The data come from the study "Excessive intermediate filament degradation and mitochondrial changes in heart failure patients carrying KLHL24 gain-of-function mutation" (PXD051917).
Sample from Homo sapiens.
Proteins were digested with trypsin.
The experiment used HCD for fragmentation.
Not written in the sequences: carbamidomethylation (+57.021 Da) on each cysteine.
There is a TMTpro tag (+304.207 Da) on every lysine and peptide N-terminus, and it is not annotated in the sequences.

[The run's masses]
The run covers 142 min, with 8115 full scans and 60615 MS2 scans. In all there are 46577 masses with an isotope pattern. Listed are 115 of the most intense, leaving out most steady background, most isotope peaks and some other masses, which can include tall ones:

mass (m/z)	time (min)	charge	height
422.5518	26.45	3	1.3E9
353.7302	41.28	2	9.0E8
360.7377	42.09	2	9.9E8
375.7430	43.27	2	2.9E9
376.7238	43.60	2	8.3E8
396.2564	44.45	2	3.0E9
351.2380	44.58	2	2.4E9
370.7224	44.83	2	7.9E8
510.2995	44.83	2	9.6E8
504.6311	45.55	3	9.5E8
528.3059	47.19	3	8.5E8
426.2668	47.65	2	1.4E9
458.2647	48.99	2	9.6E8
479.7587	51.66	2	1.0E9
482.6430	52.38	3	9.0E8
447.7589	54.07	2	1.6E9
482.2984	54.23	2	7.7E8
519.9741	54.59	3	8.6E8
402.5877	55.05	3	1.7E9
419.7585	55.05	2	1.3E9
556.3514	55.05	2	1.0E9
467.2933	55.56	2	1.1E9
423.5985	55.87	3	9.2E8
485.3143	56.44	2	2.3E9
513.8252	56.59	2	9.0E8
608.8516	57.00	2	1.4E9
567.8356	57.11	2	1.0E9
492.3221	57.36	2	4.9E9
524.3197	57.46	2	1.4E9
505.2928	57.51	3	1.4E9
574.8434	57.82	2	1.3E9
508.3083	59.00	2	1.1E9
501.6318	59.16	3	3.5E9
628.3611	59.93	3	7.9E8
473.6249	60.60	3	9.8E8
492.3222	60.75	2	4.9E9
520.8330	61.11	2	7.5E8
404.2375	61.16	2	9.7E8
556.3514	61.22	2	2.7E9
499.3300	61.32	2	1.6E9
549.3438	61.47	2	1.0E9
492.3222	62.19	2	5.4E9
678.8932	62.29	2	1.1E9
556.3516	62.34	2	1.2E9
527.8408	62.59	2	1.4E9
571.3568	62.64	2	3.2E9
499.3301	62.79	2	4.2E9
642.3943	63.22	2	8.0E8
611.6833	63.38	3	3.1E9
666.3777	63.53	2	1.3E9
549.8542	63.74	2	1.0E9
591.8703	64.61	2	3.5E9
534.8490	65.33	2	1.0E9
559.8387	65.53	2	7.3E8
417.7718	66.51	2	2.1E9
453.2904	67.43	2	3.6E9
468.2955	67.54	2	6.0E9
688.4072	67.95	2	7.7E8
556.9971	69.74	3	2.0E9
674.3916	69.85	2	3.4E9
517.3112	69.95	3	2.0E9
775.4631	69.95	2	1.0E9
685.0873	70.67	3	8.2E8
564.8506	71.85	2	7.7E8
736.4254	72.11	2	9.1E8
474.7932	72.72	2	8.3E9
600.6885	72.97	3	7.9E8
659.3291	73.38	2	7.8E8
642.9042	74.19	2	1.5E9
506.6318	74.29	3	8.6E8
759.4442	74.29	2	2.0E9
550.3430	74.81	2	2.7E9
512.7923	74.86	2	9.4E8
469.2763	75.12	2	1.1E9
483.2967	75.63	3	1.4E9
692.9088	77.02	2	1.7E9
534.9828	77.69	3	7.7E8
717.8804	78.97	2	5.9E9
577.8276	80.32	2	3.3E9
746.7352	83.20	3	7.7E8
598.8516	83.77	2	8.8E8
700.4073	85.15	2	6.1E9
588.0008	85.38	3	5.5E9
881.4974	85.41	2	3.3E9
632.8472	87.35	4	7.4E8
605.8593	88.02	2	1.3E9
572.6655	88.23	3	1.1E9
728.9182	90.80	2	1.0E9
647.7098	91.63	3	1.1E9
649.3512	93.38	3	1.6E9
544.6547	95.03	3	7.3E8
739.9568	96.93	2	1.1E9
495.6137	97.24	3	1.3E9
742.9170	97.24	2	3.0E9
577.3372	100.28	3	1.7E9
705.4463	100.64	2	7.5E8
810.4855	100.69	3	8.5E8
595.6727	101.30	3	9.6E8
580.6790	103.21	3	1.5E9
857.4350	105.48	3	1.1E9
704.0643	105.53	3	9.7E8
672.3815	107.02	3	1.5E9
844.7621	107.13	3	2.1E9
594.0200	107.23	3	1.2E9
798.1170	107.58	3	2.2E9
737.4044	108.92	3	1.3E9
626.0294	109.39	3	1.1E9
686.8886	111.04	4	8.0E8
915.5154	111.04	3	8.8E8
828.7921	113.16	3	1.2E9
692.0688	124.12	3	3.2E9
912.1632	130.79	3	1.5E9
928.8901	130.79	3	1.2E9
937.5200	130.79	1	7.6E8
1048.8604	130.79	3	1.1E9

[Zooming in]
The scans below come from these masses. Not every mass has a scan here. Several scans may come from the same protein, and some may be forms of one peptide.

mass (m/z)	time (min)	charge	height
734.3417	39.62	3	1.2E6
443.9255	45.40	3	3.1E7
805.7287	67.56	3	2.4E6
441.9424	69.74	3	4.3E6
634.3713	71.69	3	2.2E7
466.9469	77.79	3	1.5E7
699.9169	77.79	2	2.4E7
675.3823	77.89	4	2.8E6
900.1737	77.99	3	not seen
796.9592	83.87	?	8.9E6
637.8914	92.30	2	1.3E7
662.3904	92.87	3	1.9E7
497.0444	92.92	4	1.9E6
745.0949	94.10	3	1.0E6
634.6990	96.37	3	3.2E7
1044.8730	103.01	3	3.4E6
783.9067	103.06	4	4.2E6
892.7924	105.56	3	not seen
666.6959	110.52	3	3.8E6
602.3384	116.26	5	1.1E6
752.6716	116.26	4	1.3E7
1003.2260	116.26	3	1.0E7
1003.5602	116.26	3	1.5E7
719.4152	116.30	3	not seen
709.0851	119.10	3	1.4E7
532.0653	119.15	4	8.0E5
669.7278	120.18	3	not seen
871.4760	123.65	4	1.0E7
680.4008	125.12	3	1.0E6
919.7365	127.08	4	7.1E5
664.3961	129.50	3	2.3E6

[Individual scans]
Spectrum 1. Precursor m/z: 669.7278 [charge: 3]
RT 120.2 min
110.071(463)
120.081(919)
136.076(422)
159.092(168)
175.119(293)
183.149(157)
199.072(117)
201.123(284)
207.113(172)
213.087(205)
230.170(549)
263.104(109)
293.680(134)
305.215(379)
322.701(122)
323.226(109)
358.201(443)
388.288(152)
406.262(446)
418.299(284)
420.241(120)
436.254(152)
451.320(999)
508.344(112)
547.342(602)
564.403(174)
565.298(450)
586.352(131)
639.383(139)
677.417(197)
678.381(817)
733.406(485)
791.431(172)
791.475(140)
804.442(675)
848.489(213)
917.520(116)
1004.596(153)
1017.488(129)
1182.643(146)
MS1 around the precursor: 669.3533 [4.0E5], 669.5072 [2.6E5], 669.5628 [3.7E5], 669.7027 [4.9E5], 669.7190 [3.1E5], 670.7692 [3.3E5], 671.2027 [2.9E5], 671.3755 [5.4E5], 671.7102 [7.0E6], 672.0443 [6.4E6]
Suggested sequence: LEPM(ox)IVPDLDLK - 0.99
From: SEC23-interacting protein (SEC23IP, Q9Y6Y8)
Fragment assignments: cleaved tag (305.215) | b(1) (418.299) | y(1) (451.320) | b(2) (547.342) | y(2) (564.403) | b(4) (791.431) | y(6) (1004.596)

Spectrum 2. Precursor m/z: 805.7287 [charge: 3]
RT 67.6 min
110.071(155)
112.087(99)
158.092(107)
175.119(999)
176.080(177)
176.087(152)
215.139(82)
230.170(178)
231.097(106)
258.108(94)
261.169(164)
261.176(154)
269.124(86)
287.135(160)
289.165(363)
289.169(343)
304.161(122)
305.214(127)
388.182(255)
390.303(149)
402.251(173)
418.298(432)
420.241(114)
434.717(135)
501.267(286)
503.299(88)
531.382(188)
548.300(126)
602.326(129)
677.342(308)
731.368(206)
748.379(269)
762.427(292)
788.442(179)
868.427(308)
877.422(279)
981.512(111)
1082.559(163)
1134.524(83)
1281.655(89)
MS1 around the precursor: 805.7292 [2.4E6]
Suggested sequence: DQEAEQEAQTIHEENIAR - 0.99
From: RNA polymerase II-associated protein 1 (RPAP1, Q9BWH6)
Fragment assignments: imm. H (110.071) | imm. R-NH3 (112.087) | y(1)-NH3 (158.092) | y(1) (175.119) | internal TI (215.139) | internal QE (258.108) | cleaved tag (305.214) | b(1) (420.241) | y(7)^2+ (434.717) | b(2) (548.300) | y(5) (602.326) | b(3) (677.342) | y(6) (731.368) | b(4) (748.379) | y(7) (868.427) | b(5) (877.422) | y(8) (981.512) | y(9) (1082.559) | b(7) (1134.524) | y(11) (1281.655)

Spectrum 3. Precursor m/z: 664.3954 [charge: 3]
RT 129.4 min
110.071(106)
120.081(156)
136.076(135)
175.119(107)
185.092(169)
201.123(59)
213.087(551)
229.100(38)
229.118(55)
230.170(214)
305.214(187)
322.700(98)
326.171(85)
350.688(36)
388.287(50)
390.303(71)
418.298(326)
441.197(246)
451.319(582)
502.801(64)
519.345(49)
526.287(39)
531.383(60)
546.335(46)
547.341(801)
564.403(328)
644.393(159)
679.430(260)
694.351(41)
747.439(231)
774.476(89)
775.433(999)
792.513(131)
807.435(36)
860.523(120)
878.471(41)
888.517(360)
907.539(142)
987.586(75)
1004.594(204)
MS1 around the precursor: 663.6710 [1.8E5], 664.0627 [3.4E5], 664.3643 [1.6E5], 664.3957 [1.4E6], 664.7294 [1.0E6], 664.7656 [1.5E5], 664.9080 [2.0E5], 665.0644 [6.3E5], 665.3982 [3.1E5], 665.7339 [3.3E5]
Against scan 1, this peptide measures about 16.00 Da lighter. The peaks in common include that scan's b(1), b(2), y(1), y(2) and y(6). Shifted by that mass: scan 1's b(4) to 775.433.
Suggested sequence: LEPMIVPDLDLK - 0.99
From: SEC23-interacting protein (SEC23IP, Q9Y6Y8)
Fragment assignments: internal PD-CO (185.092) | internal DL-CO (201.123) | internal PD (213.087) | internal PM (229.100) | internal DL (229.118) | cleaved tag (305.214) | internal PDL (326.171) | a(1) (390.303) | b(1) (418.298) | internal PDLD (441.197) | y(1) (451.319) | y(6)^2+ (502.801) | a(2) (519.345) | b(2) (547.341) | y(2) (564.403) | b(3) (644.393) | y(3) (679.430) | a(4) (747.439) | b(4) (775.433) | y(4) (792.513) | a(5) (860.523) | b(5) (888.517) | y(5) (907.539) | b(6) (987.586) | y(6) (1004.594)

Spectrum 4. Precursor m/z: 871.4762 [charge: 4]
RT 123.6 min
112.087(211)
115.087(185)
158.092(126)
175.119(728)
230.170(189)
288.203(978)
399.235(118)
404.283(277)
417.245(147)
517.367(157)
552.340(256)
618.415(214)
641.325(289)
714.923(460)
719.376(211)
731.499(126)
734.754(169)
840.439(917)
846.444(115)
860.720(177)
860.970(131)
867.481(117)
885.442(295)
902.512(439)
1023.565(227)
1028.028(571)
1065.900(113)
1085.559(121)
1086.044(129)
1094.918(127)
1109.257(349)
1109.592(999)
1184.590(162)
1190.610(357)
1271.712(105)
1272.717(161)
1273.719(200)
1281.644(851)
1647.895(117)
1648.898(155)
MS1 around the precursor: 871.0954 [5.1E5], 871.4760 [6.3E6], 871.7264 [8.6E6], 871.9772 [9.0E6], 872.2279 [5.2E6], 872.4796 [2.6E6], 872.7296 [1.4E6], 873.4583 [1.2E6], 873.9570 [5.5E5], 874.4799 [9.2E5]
Suggested sequence: VLTLSERPLDFLDLERPPTTPQNEEIR - 0.99
From: Mitochondrial fission factor (MFF, Q9GZY8)
Fragment assignments: imm. R-NH3 (112.087) | y(1)-NH3 (158.092) | y(1) (175.119) | y(2) (288.203) | y(3)-H2O (399.235) | b(1) (404.283) | y(3) (417.245) | b(2) (517.367) | b(7)^2+ (552.340) | b(3) (618.415) | y(11)^2+ (641.325) | b(10)^2+ (714.923) | y(12)^2+ (719.376) | b(4) (731.499) | b(16)^3+ (734.754) | y(14)^2+ (840.439) | y(7) (885.442) | b(13)^2+ (902.512) | y(17)^2+ (1028.028) | b(25)^3+ (1065.900) | y(10) (1184.590) | y(20)^2+ (1190.610) | y(11) (1281.644)

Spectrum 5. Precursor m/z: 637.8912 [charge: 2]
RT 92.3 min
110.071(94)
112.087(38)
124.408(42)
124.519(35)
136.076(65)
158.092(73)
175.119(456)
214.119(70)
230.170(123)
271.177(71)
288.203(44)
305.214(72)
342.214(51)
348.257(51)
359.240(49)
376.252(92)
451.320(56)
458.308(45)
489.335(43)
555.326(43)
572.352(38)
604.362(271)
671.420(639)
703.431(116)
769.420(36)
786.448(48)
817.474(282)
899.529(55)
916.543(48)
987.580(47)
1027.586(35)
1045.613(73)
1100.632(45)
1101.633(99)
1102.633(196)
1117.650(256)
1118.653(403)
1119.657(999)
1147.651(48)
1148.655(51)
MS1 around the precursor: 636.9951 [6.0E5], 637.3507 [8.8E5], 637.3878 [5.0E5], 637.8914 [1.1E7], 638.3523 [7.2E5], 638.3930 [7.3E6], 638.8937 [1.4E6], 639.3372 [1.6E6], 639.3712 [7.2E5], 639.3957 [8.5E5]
Suggested sequence: ALDVNVALR - 0.99
From: Retinol-binding protein 1 (RBP1, P09455)
Fragment assignments: imm. R-NH3 (112.087) | y(1)-NH3 (158.092) | y(1) (175.119) | internal VN (214.119) | y(2)-NH3 (271.177) | y(2) (288.203) | cleaved tag (305.214) | y(3)-NH3 (342.214) | a(1) (348.257) | y(3) (359.240) | b(1) (376.252) | y(4) (458.308) | b(2) (489.335) | y(5)-NH3 (555.326) | y(5) (572.352) | b(3) (604.362) | y(6) (671.420) | b(4) (703.431) | y(7)-NH3 (769.420) | y(7) (786.448) | b(5) (817.474) | y(8) (899.529) | b(6) (916.543) | b(7) (987.580)

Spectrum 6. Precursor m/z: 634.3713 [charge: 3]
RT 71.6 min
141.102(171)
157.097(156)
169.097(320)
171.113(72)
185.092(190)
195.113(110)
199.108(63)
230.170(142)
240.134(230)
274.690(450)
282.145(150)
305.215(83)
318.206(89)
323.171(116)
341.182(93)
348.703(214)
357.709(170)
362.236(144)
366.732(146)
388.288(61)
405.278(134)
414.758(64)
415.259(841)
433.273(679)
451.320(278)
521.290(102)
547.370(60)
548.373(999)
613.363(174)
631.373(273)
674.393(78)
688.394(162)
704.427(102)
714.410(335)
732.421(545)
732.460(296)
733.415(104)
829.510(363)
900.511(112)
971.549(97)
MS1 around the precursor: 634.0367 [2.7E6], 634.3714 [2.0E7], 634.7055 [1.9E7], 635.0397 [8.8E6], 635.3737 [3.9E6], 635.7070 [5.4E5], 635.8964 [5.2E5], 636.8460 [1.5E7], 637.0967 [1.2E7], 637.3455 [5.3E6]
Suggested sequence: GAPTTPAATPPSPK - 0.99
From: Nascent polypeptide-associated complex subunit alpha, muscle-specific form (NACA, E9PAV3)
Fragment assignments: internal AP-CO (141.102) | internal PS-CO (157.097) | internal AP (169.097) | internal PT-CO (171.113) | internal PS (185.092) | internal PP (195.113) | internal PT (199.108) | internal PAA (240.134) | y(2)^2+ (274.690) | internal PPS (282.145) | cleaved tag (305.215) | y(3)^2+ (318.206) | internal TPAA (341.182) | b(1) (362.236) | y(4)^2+ (366.732) | a(2) (405.278) | y(5)^2+ (415.259) | b(2) (433.273) | y(1) (451.320) | y(2) (548.373) | b(4)-H2O (613.363) | b(4) (631.373) | a(5) (704.427) | b(5)-H2O (714.410) | b(5) (732.421) | y(4) (732.460) | y(5) (829.510) | b(7) (900.511) | b(8) (971.549)

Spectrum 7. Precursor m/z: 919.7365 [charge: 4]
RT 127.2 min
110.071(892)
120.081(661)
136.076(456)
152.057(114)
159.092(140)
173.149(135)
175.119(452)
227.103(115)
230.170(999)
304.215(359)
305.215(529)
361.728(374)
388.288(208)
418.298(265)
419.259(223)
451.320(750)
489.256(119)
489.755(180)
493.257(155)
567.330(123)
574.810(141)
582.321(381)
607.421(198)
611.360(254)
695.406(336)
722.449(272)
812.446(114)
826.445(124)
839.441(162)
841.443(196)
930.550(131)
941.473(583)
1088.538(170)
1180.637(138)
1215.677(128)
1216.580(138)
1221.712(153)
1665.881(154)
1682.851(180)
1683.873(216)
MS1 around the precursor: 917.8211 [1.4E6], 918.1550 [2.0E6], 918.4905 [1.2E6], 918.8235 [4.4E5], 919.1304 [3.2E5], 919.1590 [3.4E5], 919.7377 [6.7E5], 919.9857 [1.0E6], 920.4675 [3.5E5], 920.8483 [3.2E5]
Suggested sequence: NYIMDFQVGKEFEEDLTGIDDRK picked at isotope +1 - 0.99
From: Retinol-binding protein 1 (RBP1, P09455)
Fragment assignments: imm. F (120.081) | imm. Y (136.076) | y(2)^2+ (304.215) | cleaved tag (305.215) | y(3)^2+ (361.728) | b(1) (419.259) | y(1) (451.320) | b(2) (582.321) | y(2) (607.421) | y(8)^2+ (611.360) | b(3) (695.406) | y(3) (722.449) | b(4) (826.445) | b(5) (941.473) | b(6) (1088.538) | y(15)^2+ (1180.637) | y(8) (1221.712)

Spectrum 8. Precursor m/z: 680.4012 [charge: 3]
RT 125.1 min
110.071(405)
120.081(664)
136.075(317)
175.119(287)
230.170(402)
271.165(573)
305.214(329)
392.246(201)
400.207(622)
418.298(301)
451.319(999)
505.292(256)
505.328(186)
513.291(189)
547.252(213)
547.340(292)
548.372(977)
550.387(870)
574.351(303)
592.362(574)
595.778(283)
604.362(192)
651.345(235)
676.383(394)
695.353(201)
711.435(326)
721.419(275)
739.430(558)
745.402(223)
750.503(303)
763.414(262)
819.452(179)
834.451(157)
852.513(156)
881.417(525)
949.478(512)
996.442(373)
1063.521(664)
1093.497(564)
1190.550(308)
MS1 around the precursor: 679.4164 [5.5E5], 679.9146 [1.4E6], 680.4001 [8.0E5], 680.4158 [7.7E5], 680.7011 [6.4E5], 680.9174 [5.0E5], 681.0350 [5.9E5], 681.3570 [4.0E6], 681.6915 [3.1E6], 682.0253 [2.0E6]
Suggested sequence: LEESADNILSIVK - 0.99
From: Regulatory factor X-associated protein (RFXAP, O00287)
Fragment assignments: cleaved tag (305.214) | b(1) (418.298) | y(1) (451.319) | b(2) (547.340) | y(2) (550.387) | b(3) (676.383) | b(4)-H2O (745.402) | y(4) (750.503) | b(4) (763.414) | b(5) (834.451) | b(6) (949.478) | b(7) (1063.521)
Probable second peptide in the scan: SISFIPPDGEFELMR/3 at m/z 681.36, with y(1) (175.119) | b(2) (505.328) | b(3) (592.362) | y(5) (695.353) | b(4) (739.430) | b(5) (852.513) | y(7) (881.417) | y(8) (996.442) | y(9) (1093.497) | y(10) (1190.550)

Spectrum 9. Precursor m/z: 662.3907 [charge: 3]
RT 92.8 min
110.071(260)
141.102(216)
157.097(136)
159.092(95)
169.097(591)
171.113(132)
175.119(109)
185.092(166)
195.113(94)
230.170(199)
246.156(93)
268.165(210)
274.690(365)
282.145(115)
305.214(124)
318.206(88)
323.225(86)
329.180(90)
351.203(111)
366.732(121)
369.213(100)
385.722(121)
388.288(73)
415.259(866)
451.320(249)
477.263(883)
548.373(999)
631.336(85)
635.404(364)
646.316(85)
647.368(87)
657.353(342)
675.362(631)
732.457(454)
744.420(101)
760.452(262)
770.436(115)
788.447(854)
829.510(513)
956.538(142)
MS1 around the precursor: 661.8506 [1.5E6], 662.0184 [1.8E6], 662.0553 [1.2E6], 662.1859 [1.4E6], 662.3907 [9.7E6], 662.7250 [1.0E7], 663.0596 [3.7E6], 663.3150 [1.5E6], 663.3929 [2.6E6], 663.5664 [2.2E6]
Suggested sequence: GDPTLPAVTPPSPK - 0.99
From: Nascent polypeptide-associated complex subunit alpha, muscle-specific form (NACA, E9PAV3)
Fragment assignments: internal PA-CO (141.102) | internal PS-CO (157.097) | internal PA (169.097) | internal AV (171.113) | internal PS (185.092) | internal PP (195.113) | internal PAV (268.165) | y(2)^2+ (274.690) | internal PPS (282.145) | cleaved tag (305.214) | y(3)^2+ (318.206) | y(4)^2+ (366.732) | internal PAVT (369.213) | y(5)^2+ (415.259) | y(1) (451.320) | b(2) (477.263) | y(2) (548.373) | y(3) (635.404) | a(4) (647.368) | b(4)-H2O (657.353) | b(4) (675.362) | y(4) (732.457) | a(5) (760.452) | b(5)-H2O (770.436) | b(5) (788.447) | y(5) (829.510) | b(7) (956.538)

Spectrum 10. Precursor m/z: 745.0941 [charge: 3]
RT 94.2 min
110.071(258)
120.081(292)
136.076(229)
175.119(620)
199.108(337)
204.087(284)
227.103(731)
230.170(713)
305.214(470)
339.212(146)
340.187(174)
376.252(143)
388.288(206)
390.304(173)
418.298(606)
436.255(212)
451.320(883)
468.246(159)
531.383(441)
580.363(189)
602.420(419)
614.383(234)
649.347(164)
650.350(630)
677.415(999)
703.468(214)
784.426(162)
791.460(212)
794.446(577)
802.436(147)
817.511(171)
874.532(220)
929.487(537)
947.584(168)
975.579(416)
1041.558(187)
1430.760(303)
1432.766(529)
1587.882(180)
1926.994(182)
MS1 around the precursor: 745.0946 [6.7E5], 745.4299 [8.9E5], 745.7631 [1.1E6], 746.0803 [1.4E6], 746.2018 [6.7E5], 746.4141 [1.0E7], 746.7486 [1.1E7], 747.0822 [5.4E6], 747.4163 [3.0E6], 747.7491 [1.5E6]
Suggested sequence: LIATNGTPELQNPEK - 0.99
From: Serine/threonine-protein kinase PAK 1 (PAK1, Q13153) (or a close relative)
Fragment assignments: cleaved tag (305.214) | y(3)^2+ (339.212) | internal PEL (340.187) | a(1) (390.304) | b(1) (418.298) | y(1) (451.320) | internal PELQ (468.246) | b(2) (531.383) | y(2) (580.363) | b(3) (602.420) | y(3) (677.415) | b(4) (703.468) | y(4) (791.460) | b(5) (817.511) | b(6) (874.532) | a(7) (947.584) | b(7) (975.579)

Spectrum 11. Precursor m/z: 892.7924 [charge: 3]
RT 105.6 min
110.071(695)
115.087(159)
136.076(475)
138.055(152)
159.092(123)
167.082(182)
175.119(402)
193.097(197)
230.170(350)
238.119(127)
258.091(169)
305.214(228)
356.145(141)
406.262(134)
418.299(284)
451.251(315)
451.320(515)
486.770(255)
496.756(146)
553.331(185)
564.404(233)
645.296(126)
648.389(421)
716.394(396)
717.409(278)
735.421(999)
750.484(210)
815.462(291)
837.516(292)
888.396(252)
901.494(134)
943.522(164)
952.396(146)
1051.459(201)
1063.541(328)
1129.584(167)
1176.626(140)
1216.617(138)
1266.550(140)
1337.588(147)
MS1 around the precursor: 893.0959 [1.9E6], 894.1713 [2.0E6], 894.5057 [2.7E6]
Suggested sequence: TFYVQADSPEEMHSWIK - 0.99
From: Pleckstrin homology domain-containing family A member 1 (PLEKHA1, Q9HB21)
Fragment assignments: imm. H (110.071) | imm. Y (136.076) | imm. W (159.092) | cleaved tag (305.214) | internal PEE (356.145) | b(1) (406.262) | y(1) (451.320) | b(2) (553.331) | y(2) (564.404) | b(3) (716.394) | y(3) (750.484) | b(4) (815.462) | y(4) (837.516) | b(5) (943.522) | b(7) (1129.584) | b(8) (1216.617)

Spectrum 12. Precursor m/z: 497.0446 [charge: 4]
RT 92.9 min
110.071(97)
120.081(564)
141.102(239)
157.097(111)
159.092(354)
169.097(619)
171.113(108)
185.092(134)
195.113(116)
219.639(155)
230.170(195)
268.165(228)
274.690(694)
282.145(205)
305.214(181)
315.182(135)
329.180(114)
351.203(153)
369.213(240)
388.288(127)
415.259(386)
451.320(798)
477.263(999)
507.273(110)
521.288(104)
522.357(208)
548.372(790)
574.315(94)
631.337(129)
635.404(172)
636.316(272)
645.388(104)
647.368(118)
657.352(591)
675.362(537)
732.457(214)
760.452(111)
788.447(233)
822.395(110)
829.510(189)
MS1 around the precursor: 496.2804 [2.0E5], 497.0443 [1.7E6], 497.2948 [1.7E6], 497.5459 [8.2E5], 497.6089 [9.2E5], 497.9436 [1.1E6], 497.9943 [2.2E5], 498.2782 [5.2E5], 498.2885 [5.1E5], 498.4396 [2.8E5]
The same neutral mass as scan 9, in a different charge state and at about the same time. Shared peaks include scan 9's b(5), y(1), y(2), y(2)^2+, y(3), y(4), y(5) and y(5)^2+.
Suggested sequence: GDPTLPAVTPPSPK - 0.99
From: Nascent polypeptide-associated complex subunit alpha, muscle-specific form (NACA, E9PAV3)
Fragment assignments: internal PA-CO (141.102) | internal PS-CO (157.097) | internal PA (169.097) | internal AV (171.113) | internal PS (185.092) | internal PP (195.113) | internal PAV (268.165) | y(2)^2+ (274.690) | internal PPS (282.145) | cleaved tag (305.214) | internal PAVT (369.213) | y(5)^2+ (415.259) | y(1) (451.320) | b(2) (477.263) | y(2) (548.372) | b(3) (574.315) | y(3) (635.404) | a(4) (647.368) | b(4)-H2O (657.352) | b(4) (675.362) | y(4) (732.457) | a(5) (760.452) | b(5) (788.447) | y(5) (829.510)

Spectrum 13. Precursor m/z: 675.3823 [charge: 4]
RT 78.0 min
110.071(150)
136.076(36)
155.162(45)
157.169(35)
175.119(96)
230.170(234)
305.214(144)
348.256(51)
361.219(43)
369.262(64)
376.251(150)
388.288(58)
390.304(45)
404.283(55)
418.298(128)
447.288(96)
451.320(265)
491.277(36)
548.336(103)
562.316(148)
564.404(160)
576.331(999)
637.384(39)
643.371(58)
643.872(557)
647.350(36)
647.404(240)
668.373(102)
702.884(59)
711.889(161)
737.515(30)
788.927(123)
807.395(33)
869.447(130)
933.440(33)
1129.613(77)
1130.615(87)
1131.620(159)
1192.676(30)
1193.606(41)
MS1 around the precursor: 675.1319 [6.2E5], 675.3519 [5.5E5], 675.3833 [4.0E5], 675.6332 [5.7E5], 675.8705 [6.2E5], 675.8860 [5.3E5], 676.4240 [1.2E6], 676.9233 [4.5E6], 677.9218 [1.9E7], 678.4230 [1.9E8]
Suggested sequence: KPQEEDSPGPSTSSVLK - 0.90
From: Selenoprotein S (SELENOS, Q9BQE4)
Fragment assignments: cleaved tag (305.214) | b(1)^2+ (369.262) | y(1) (451.320) | y(2) (564.404) | b(6)^2+ (668.373) | b(7)-H2O^2+ (702.884) | b(7)^2+ (711.889) | b(1) (737.515) | b(9)^2+ (788.927)

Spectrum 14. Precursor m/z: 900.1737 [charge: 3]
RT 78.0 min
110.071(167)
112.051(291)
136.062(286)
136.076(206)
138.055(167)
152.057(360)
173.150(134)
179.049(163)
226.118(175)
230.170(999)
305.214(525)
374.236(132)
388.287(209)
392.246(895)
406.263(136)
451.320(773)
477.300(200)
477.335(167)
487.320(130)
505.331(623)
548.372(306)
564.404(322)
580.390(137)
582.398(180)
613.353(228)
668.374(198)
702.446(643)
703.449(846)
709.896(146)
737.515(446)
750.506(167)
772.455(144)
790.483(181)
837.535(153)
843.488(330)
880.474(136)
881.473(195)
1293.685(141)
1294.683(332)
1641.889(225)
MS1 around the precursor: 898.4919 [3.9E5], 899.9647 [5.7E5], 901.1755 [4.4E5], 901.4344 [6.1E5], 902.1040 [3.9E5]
Same neutral mass as scan 13, at another charge and at about the same time. The peaks in common include scan 13's b(1), b(6)^2+, y(1) and y(2).
Suggested sequence: KPQEEDSPGPSTSSVLK - 0.90
From: Selenoprotein S (SELENOS, Q9BQE4)
Fragment assignments: cleaved tag (305.214) | y(1) (451.320) | y(2) (564.404) | b(6)^2+ (668.374) | b(1) (737.515) | y(4) (750.506) | y(5) (837.535)

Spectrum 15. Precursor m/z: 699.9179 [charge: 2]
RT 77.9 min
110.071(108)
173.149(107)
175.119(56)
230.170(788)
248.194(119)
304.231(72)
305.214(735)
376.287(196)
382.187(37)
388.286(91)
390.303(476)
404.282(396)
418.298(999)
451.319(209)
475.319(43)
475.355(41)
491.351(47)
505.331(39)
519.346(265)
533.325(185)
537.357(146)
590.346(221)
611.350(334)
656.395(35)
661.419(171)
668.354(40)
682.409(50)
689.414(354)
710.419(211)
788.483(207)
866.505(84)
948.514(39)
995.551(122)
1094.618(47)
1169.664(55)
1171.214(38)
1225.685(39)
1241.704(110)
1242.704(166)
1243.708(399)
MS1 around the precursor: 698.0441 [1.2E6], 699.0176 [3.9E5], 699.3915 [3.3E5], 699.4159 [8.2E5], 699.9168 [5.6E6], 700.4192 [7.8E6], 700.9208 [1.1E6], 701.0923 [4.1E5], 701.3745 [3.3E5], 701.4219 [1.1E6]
Suggested sequence: VEGVVCK - 0.99
From: Retinol-binding protein 1 (RBP1, P09455)
Fragment assignments: cleaved tag (305.214) | a(1) (376.287) | b(1) (404.282) | y(1) (451.319) | a(2) (505.331) | b(2) (533.325) | b(3) (590.346) | y(2) (611.350) | a(4) (661.419) | b(4) (689.414) | y(3) (710.419) | b(5) (788.483) | y(5) (866.505) | b(6) (948.514) | y(6) (995.551)

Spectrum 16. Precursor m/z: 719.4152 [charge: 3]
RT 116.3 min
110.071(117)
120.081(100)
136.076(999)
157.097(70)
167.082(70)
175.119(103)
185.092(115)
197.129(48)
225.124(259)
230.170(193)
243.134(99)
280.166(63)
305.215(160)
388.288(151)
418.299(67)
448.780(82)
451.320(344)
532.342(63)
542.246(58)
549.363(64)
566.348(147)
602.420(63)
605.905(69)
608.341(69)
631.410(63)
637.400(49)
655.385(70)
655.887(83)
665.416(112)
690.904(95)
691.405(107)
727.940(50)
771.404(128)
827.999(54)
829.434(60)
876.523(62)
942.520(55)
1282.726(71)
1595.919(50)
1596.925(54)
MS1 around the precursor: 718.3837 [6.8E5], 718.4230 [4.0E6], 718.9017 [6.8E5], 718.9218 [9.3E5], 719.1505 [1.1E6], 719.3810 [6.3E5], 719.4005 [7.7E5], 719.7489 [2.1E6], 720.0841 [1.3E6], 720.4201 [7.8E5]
Suggested sequence: not identified

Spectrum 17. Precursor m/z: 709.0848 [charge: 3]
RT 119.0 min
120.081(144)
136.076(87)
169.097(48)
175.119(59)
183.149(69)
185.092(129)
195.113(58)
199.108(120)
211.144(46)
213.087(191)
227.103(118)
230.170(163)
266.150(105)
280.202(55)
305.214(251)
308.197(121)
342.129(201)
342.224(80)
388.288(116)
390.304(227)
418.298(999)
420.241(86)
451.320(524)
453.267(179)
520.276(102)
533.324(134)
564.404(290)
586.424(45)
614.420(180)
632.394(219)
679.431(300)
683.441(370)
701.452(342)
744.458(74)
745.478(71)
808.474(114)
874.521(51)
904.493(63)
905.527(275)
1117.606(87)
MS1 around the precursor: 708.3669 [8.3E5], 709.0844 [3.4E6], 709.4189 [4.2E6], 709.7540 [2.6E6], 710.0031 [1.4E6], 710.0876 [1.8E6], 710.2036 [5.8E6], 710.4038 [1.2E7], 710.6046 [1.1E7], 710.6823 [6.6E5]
Suggested sequence: IPVSPPLPDPEDLK - 0.99
From: Nascent polypeptide-associated complex subunit alpha, muscle-specific form (NACA, E9PAV3)
Fragment assignments: internal PL-CO (183.149) | internal SP (185.092) | internal PP (195.113) | internal PE-CO (199.108) | internal PL (211.144) | internal PD (213.087) | internal PE (227.103) | cleaved tag (305.214) | internal PPL (308.197) | internal DPE (342.129) | a(1) (390.304) | b(1) (418.298) | y(1) (451.320) | y(5)^2+ (453.267) | internal PPLPD (520.276) | y(2) (564.404) | a(3) (586.424) | b(3) (614.420) | y(3) (679.431) | b(4)-H2O (683.441) | b(4) (701.452) | y(4) (808.474) | y(5) (905.527) | y(7) (1117.606)

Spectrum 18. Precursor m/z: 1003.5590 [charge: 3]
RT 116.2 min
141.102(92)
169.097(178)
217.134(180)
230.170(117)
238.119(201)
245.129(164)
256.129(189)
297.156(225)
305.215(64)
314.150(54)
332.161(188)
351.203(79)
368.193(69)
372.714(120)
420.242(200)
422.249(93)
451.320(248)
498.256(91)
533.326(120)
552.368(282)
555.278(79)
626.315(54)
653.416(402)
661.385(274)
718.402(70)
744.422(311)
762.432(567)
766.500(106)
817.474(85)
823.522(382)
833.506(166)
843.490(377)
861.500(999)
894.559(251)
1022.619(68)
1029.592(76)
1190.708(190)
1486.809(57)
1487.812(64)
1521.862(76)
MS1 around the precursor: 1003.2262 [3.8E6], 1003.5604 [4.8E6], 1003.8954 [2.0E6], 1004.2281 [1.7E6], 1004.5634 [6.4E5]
Suggested sequence: DLQTVPASLEGAPFSPAQAGLTTK picked at isotope +1 - 0.99
From: Nascent polypeptide-associated complex subunit alpha, muscle-specific form (NACA, E9PAV3)
Fragment assignments: internal PA-CO (141.102) | internal PA (169.097) | internal PF-CO (217.134) | internal PAS-H2O (238.119) | internal PF (245.129) | internal PAS (256.129) | internal PAQ (297.156) | cleaved tag (305.215) | internal PFS-H2O (314.150) | internal PFS (332.161) | internal PAQA (368.193) | b(1) (420.242) | y(1) (451.320) | internal PASLE (498.256) | b(2) (533.326) | y(2) (552.368) | internal PASLEG (555.278) | y(3) (653.416) | b(3) (661.385) | b(4)-H2O (744.422) | b(4) (762.432) | y(4) (766.500) | y(5) (823.522) | a(5) (833.506) | b(5)-H2O (843.490) | b(5) (861.500) | y(6) (894.559) | y(7) (1022.619) | b(7) (1029.592) | y(9) (1190.708) | b(12) (1486.809) | b(12) isotope (1487.812) | y(12) (1521.862)

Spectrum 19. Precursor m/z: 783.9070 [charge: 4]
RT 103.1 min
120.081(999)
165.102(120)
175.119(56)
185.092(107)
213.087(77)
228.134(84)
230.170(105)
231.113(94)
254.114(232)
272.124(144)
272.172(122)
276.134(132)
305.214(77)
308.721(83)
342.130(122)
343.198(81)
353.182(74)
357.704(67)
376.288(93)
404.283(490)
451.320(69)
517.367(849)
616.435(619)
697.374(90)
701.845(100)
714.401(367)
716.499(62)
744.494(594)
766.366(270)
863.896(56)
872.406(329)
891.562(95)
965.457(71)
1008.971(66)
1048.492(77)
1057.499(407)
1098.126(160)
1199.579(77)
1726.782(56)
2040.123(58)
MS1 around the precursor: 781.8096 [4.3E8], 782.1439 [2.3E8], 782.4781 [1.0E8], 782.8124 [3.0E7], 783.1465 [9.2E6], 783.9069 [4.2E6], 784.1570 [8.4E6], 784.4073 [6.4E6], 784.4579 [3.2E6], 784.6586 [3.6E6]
Suggested sequence: VIVQFQPSSVPDEWGTTQDGQTRPR - 0.99
From: SEC23-interacting protein (SEC23IP, Q9Y6Y8)
Fragment assignments: imm. F (120.081) | y(1) (175.119) | internal PS (185.092) | internal PD (213.087) | internal VQ (228.134) | internal PSS-H2O (254.114) | internal PSS (272.124) | y(2) (272.172) | internal QF (276.134) | cleaved tag (305.214) | internal PDE (342.130) | y(6)^2+ (357.704) | a(1) (376.288) | b(1) (404.283) | b(2) (517.367) | b(3) (616.435) | y(6)-NH3 (697.374) | y(12)^2+ (701.845) | y(6) (714.401) | a(4) (716.499) | b(4) (744.494) | y(13)^2+ (766.366) | y(15)-NH3^2+ (863.896) | y(15)^2+ (872.406) | b(5) (891.562) | y(17)^2+ (965.457) | y(18)^2+ (1008.971) | y(19)-H2O^2+ (1048.492) | y(19)^2+ (1057.499) | y(11)-NH3 (1199.579) | y(15)-NH3 (1726.782)

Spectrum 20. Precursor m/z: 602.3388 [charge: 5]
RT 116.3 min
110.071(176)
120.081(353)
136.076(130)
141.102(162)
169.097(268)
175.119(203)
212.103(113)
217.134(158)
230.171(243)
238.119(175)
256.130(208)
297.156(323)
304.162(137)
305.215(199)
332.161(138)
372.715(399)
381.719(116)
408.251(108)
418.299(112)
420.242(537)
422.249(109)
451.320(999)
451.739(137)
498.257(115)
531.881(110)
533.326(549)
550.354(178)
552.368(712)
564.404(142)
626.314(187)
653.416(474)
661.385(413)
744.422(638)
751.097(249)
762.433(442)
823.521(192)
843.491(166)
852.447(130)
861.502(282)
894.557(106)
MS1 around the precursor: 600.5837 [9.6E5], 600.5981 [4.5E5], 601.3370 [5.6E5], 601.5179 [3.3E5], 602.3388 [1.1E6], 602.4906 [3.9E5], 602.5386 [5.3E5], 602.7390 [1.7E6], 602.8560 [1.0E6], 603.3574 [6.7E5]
Suggested sequence: DLQTVPASLEGAPFSPAQAGLTTK - 0.90
From: Nascent polypeptide-associated complex subunit alpha, muscle-specific form (NACA, E9PAV3)
Fragment assignments: imm. F (120.081) | internal PA-CO (141.102) | internal PA (169.097) | internal PAS-H2O (238.119) | internal PAS (256.130) | internal PAQ (297.156) | cleaved tag (305.215) | internal PFS (332.161) | b(1) (420.242) | y(1) (451.320) | internal PASLE (498.257) | b(2) (533.326) | y(2) (552.368) | y(3) (653.416) | b(3) (661.385) | b(4)-H2O (744.422) | b(4) (762.433) | y(5) (823.521) | b(5)-H2O (843.491) | b(5) (861.502) | y(6) (894.557)

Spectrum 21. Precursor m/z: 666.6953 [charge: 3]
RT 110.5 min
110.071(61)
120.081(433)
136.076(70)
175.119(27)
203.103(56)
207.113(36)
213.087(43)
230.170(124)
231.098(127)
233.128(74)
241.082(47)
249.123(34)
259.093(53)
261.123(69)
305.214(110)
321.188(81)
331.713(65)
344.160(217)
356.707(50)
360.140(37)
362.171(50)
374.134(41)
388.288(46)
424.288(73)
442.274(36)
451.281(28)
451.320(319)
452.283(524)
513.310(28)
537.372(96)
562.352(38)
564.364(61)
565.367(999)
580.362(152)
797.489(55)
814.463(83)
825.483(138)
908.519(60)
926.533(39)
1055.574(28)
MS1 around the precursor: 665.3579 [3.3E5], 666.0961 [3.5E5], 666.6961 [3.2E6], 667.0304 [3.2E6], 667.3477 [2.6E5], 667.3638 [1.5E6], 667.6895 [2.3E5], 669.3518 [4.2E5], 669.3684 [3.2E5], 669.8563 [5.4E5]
Suggested sequence: FIPYTEEFSEK - 0.99
From: SEC23-interacting protein (SEC23IP, Q9Y6Y8)
Fragment assignments: imm. F (120.081) | imm. Y (136.076) | internal TE-CO (203.103) | internal TE-H2O (213.087) | internal TE (231.098) | internal PY-CO (233.128) | internal EE-H2O (241.082) | internal EE (259.093) | internal PY (261.123) | cleaved tag (305.214) | internal PYT-H2O (344.160) | internal TEE (360.140) | internal PYT (362.171) | a(1) (424.288) | y(1) (451.320) | b(1) (452.283) | a(2) (537.372) | y(2)-H2O (562.352) | b(2) (565.367) | y(2) (580.362) | a(4) (797.489) | y(4) (814.463) | b(4) (825.483) | b(5)-H2O (908.519) | b(5) (926.533) | b(6) (1055.574)

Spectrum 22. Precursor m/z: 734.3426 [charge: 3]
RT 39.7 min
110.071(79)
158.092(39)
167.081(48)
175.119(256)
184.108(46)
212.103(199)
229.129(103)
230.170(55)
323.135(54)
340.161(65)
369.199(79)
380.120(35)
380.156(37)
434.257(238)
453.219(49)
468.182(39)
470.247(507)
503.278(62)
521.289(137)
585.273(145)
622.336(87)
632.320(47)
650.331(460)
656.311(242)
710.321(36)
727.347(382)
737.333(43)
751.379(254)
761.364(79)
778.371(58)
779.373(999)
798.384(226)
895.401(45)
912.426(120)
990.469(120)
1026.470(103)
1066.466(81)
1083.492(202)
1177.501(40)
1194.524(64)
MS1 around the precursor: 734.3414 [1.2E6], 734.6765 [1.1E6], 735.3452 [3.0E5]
Suggested sequence: ESEEPNQGNNAAADTGHR - 0.99
From: Nuclear exosome regulator NRDE2 (NRDE2, Q9H7Z3)
Fragment assignments: imm. H (110.071) | y(1)-NH3 (158.092) | y(1) (175.119) | internal PN-CO (184.108) | internal PN (212.103) | internal PNQ (340.161) | y(3) (369.199) | b(1) (434.257) | y(4)-NH3 (453.219) | y(4) (470.247) | b(2)-H2O (503.278) | b(2) (521.289) | y(5) (585.273) | a(3) (622.336) | b(3)-H2O (632.320) | b(3) (650.331) | y(6) (656.311) | y(7)-NH3 (710.321) | y(7) (727.347) | a(4) (751.379) | b(4)-H2O (761.364) | b(4) (779.373) | y(8) (798.384) | y(9)-NH3 (895.401) | y(9) (912.426) | b(6) (990.469) | y(10) (1026.470) | y(11)-NH3 (1066.466) | y(11) (1083.492) | y(12)-NH3 (1194.524)

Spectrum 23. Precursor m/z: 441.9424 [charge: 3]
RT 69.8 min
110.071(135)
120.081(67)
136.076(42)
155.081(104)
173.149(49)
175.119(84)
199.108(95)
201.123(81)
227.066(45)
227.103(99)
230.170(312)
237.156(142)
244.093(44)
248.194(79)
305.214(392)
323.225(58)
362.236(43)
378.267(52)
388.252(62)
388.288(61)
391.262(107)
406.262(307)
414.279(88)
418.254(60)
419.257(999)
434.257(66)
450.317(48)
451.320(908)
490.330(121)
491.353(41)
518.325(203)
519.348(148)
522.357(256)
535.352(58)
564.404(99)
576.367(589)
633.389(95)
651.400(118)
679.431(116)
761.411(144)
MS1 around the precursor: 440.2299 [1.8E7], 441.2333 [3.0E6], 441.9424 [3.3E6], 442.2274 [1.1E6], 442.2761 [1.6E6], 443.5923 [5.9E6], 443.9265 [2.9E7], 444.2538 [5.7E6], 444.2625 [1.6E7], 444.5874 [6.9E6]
Suggested sequence: TLGPEAK - 0.98
From: RAC-alpha serine/threonine-protein kinase (AKT1, P31749)
Fragment assignments: cleaved tag (305.214) | a(1) (378.267) | b(1) (406.262) | y(1) (451.320) | a(2) (491.353) | b(2) (519.348) | y(2) (522.357) | b(3) (576.367) | y(3)-H2O (633.389) | y(3) (651.400)

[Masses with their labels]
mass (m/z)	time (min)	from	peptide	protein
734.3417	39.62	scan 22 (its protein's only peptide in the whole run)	ESEEPNQGNNAAADTGHR	NRDE2 (rests on one peptide)
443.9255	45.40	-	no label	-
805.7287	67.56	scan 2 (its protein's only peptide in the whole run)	DQEAEQEAQTIHEENIAR	RPAP1 (rests on one peptide)
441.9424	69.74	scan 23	TLGPEAK	AKT1
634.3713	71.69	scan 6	GAPTTPAATPPSPK	NACA
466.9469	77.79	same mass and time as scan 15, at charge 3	VEGVVCK	RBP1
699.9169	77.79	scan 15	VEGVVCK	RBP1
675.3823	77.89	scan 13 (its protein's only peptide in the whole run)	KPQEEDSPGPSTSSVLK	SELENOS (rests on one peptide)
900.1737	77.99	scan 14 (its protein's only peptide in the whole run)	KPQEEDSPGPSTSSVLK	SELENOS (rests on one peptide)
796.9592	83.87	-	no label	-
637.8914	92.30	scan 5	ALDVNVALR	RBP1
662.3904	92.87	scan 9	GDPTLPAVTPPSPK	NACA
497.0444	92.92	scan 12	GDPTLPAVTPPSPK	NACA
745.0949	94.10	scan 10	LIATNGTPELQNPEK	PAK1 (or a close relative)
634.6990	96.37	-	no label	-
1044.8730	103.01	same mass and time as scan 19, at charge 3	VIVQFQPSSVPDEWGTTQDGQTRPR	SEC23IP
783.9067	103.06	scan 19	VIVQFQPSSVPDEWGTTQDGQTRPR	SEC23IP
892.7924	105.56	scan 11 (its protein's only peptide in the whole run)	TFYVQADSPEEMHSWIK	PLEKHA1 (rests on one peptide)
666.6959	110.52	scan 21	FIPYTEEFSEK	SEC23IP
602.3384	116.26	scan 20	DLQTVPASLEGAPFSPAQAGLTTK	NACA
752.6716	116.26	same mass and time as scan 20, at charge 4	DLQTVPASLEGAPFSPAQAGLTTK	NACA
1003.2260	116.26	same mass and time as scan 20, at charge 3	DLQTVPASLEGAPFSPAQAGLTTK	NACA
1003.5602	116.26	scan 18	DLQTVPASLEGAPFSPAQAGLTTK picked at isotope +1	NACA
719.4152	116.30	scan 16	no label	-
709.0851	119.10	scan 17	IPVSPPLPDPEDLK	NACA
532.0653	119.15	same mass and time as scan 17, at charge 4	IPVSPPLPDPEDLK	NACA
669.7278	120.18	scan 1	LEPM(ox)IVPDLDLK	SEC23IP
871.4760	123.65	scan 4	VLTLSERPLDFLDLERPPTTPQNEEIR	MFF
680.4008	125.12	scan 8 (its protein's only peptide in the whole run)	LEESADNILSIVK	RFXAP (rests on one peptide)
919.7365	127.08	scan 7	NYIMDFQVGKEFEEDLTGIDDRK picked at isotope +1	RBP1
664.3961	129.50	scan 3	LEPMIVPDLDLK	SEC23IP

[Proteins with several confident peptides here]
- Scans 1, 3, 19 and 21: 3 peptides of SEC23-interacting protein (SEC23IP, Q9Y6Y8). These scans cover residues 355-365, 398-422 and 831-842 of its 1000 residues.
- Scans 5, 7 and 15: 3 peptides of Retinol-binding protein 1 (RBP1, P09455). These scans cover residues 23-31, 60-82 and 122-128 of its 135 residues.
- Scans 6, 9, 12, 17, 18 and 20: 4 peptides of Nascent polypeptide-associated complex subunit alpha, muscle-specific form (NACA, E9PAV3). These scans cover residues 503-516, 531-554, 1124-1137 and 1463-1476 of its 2078 residues.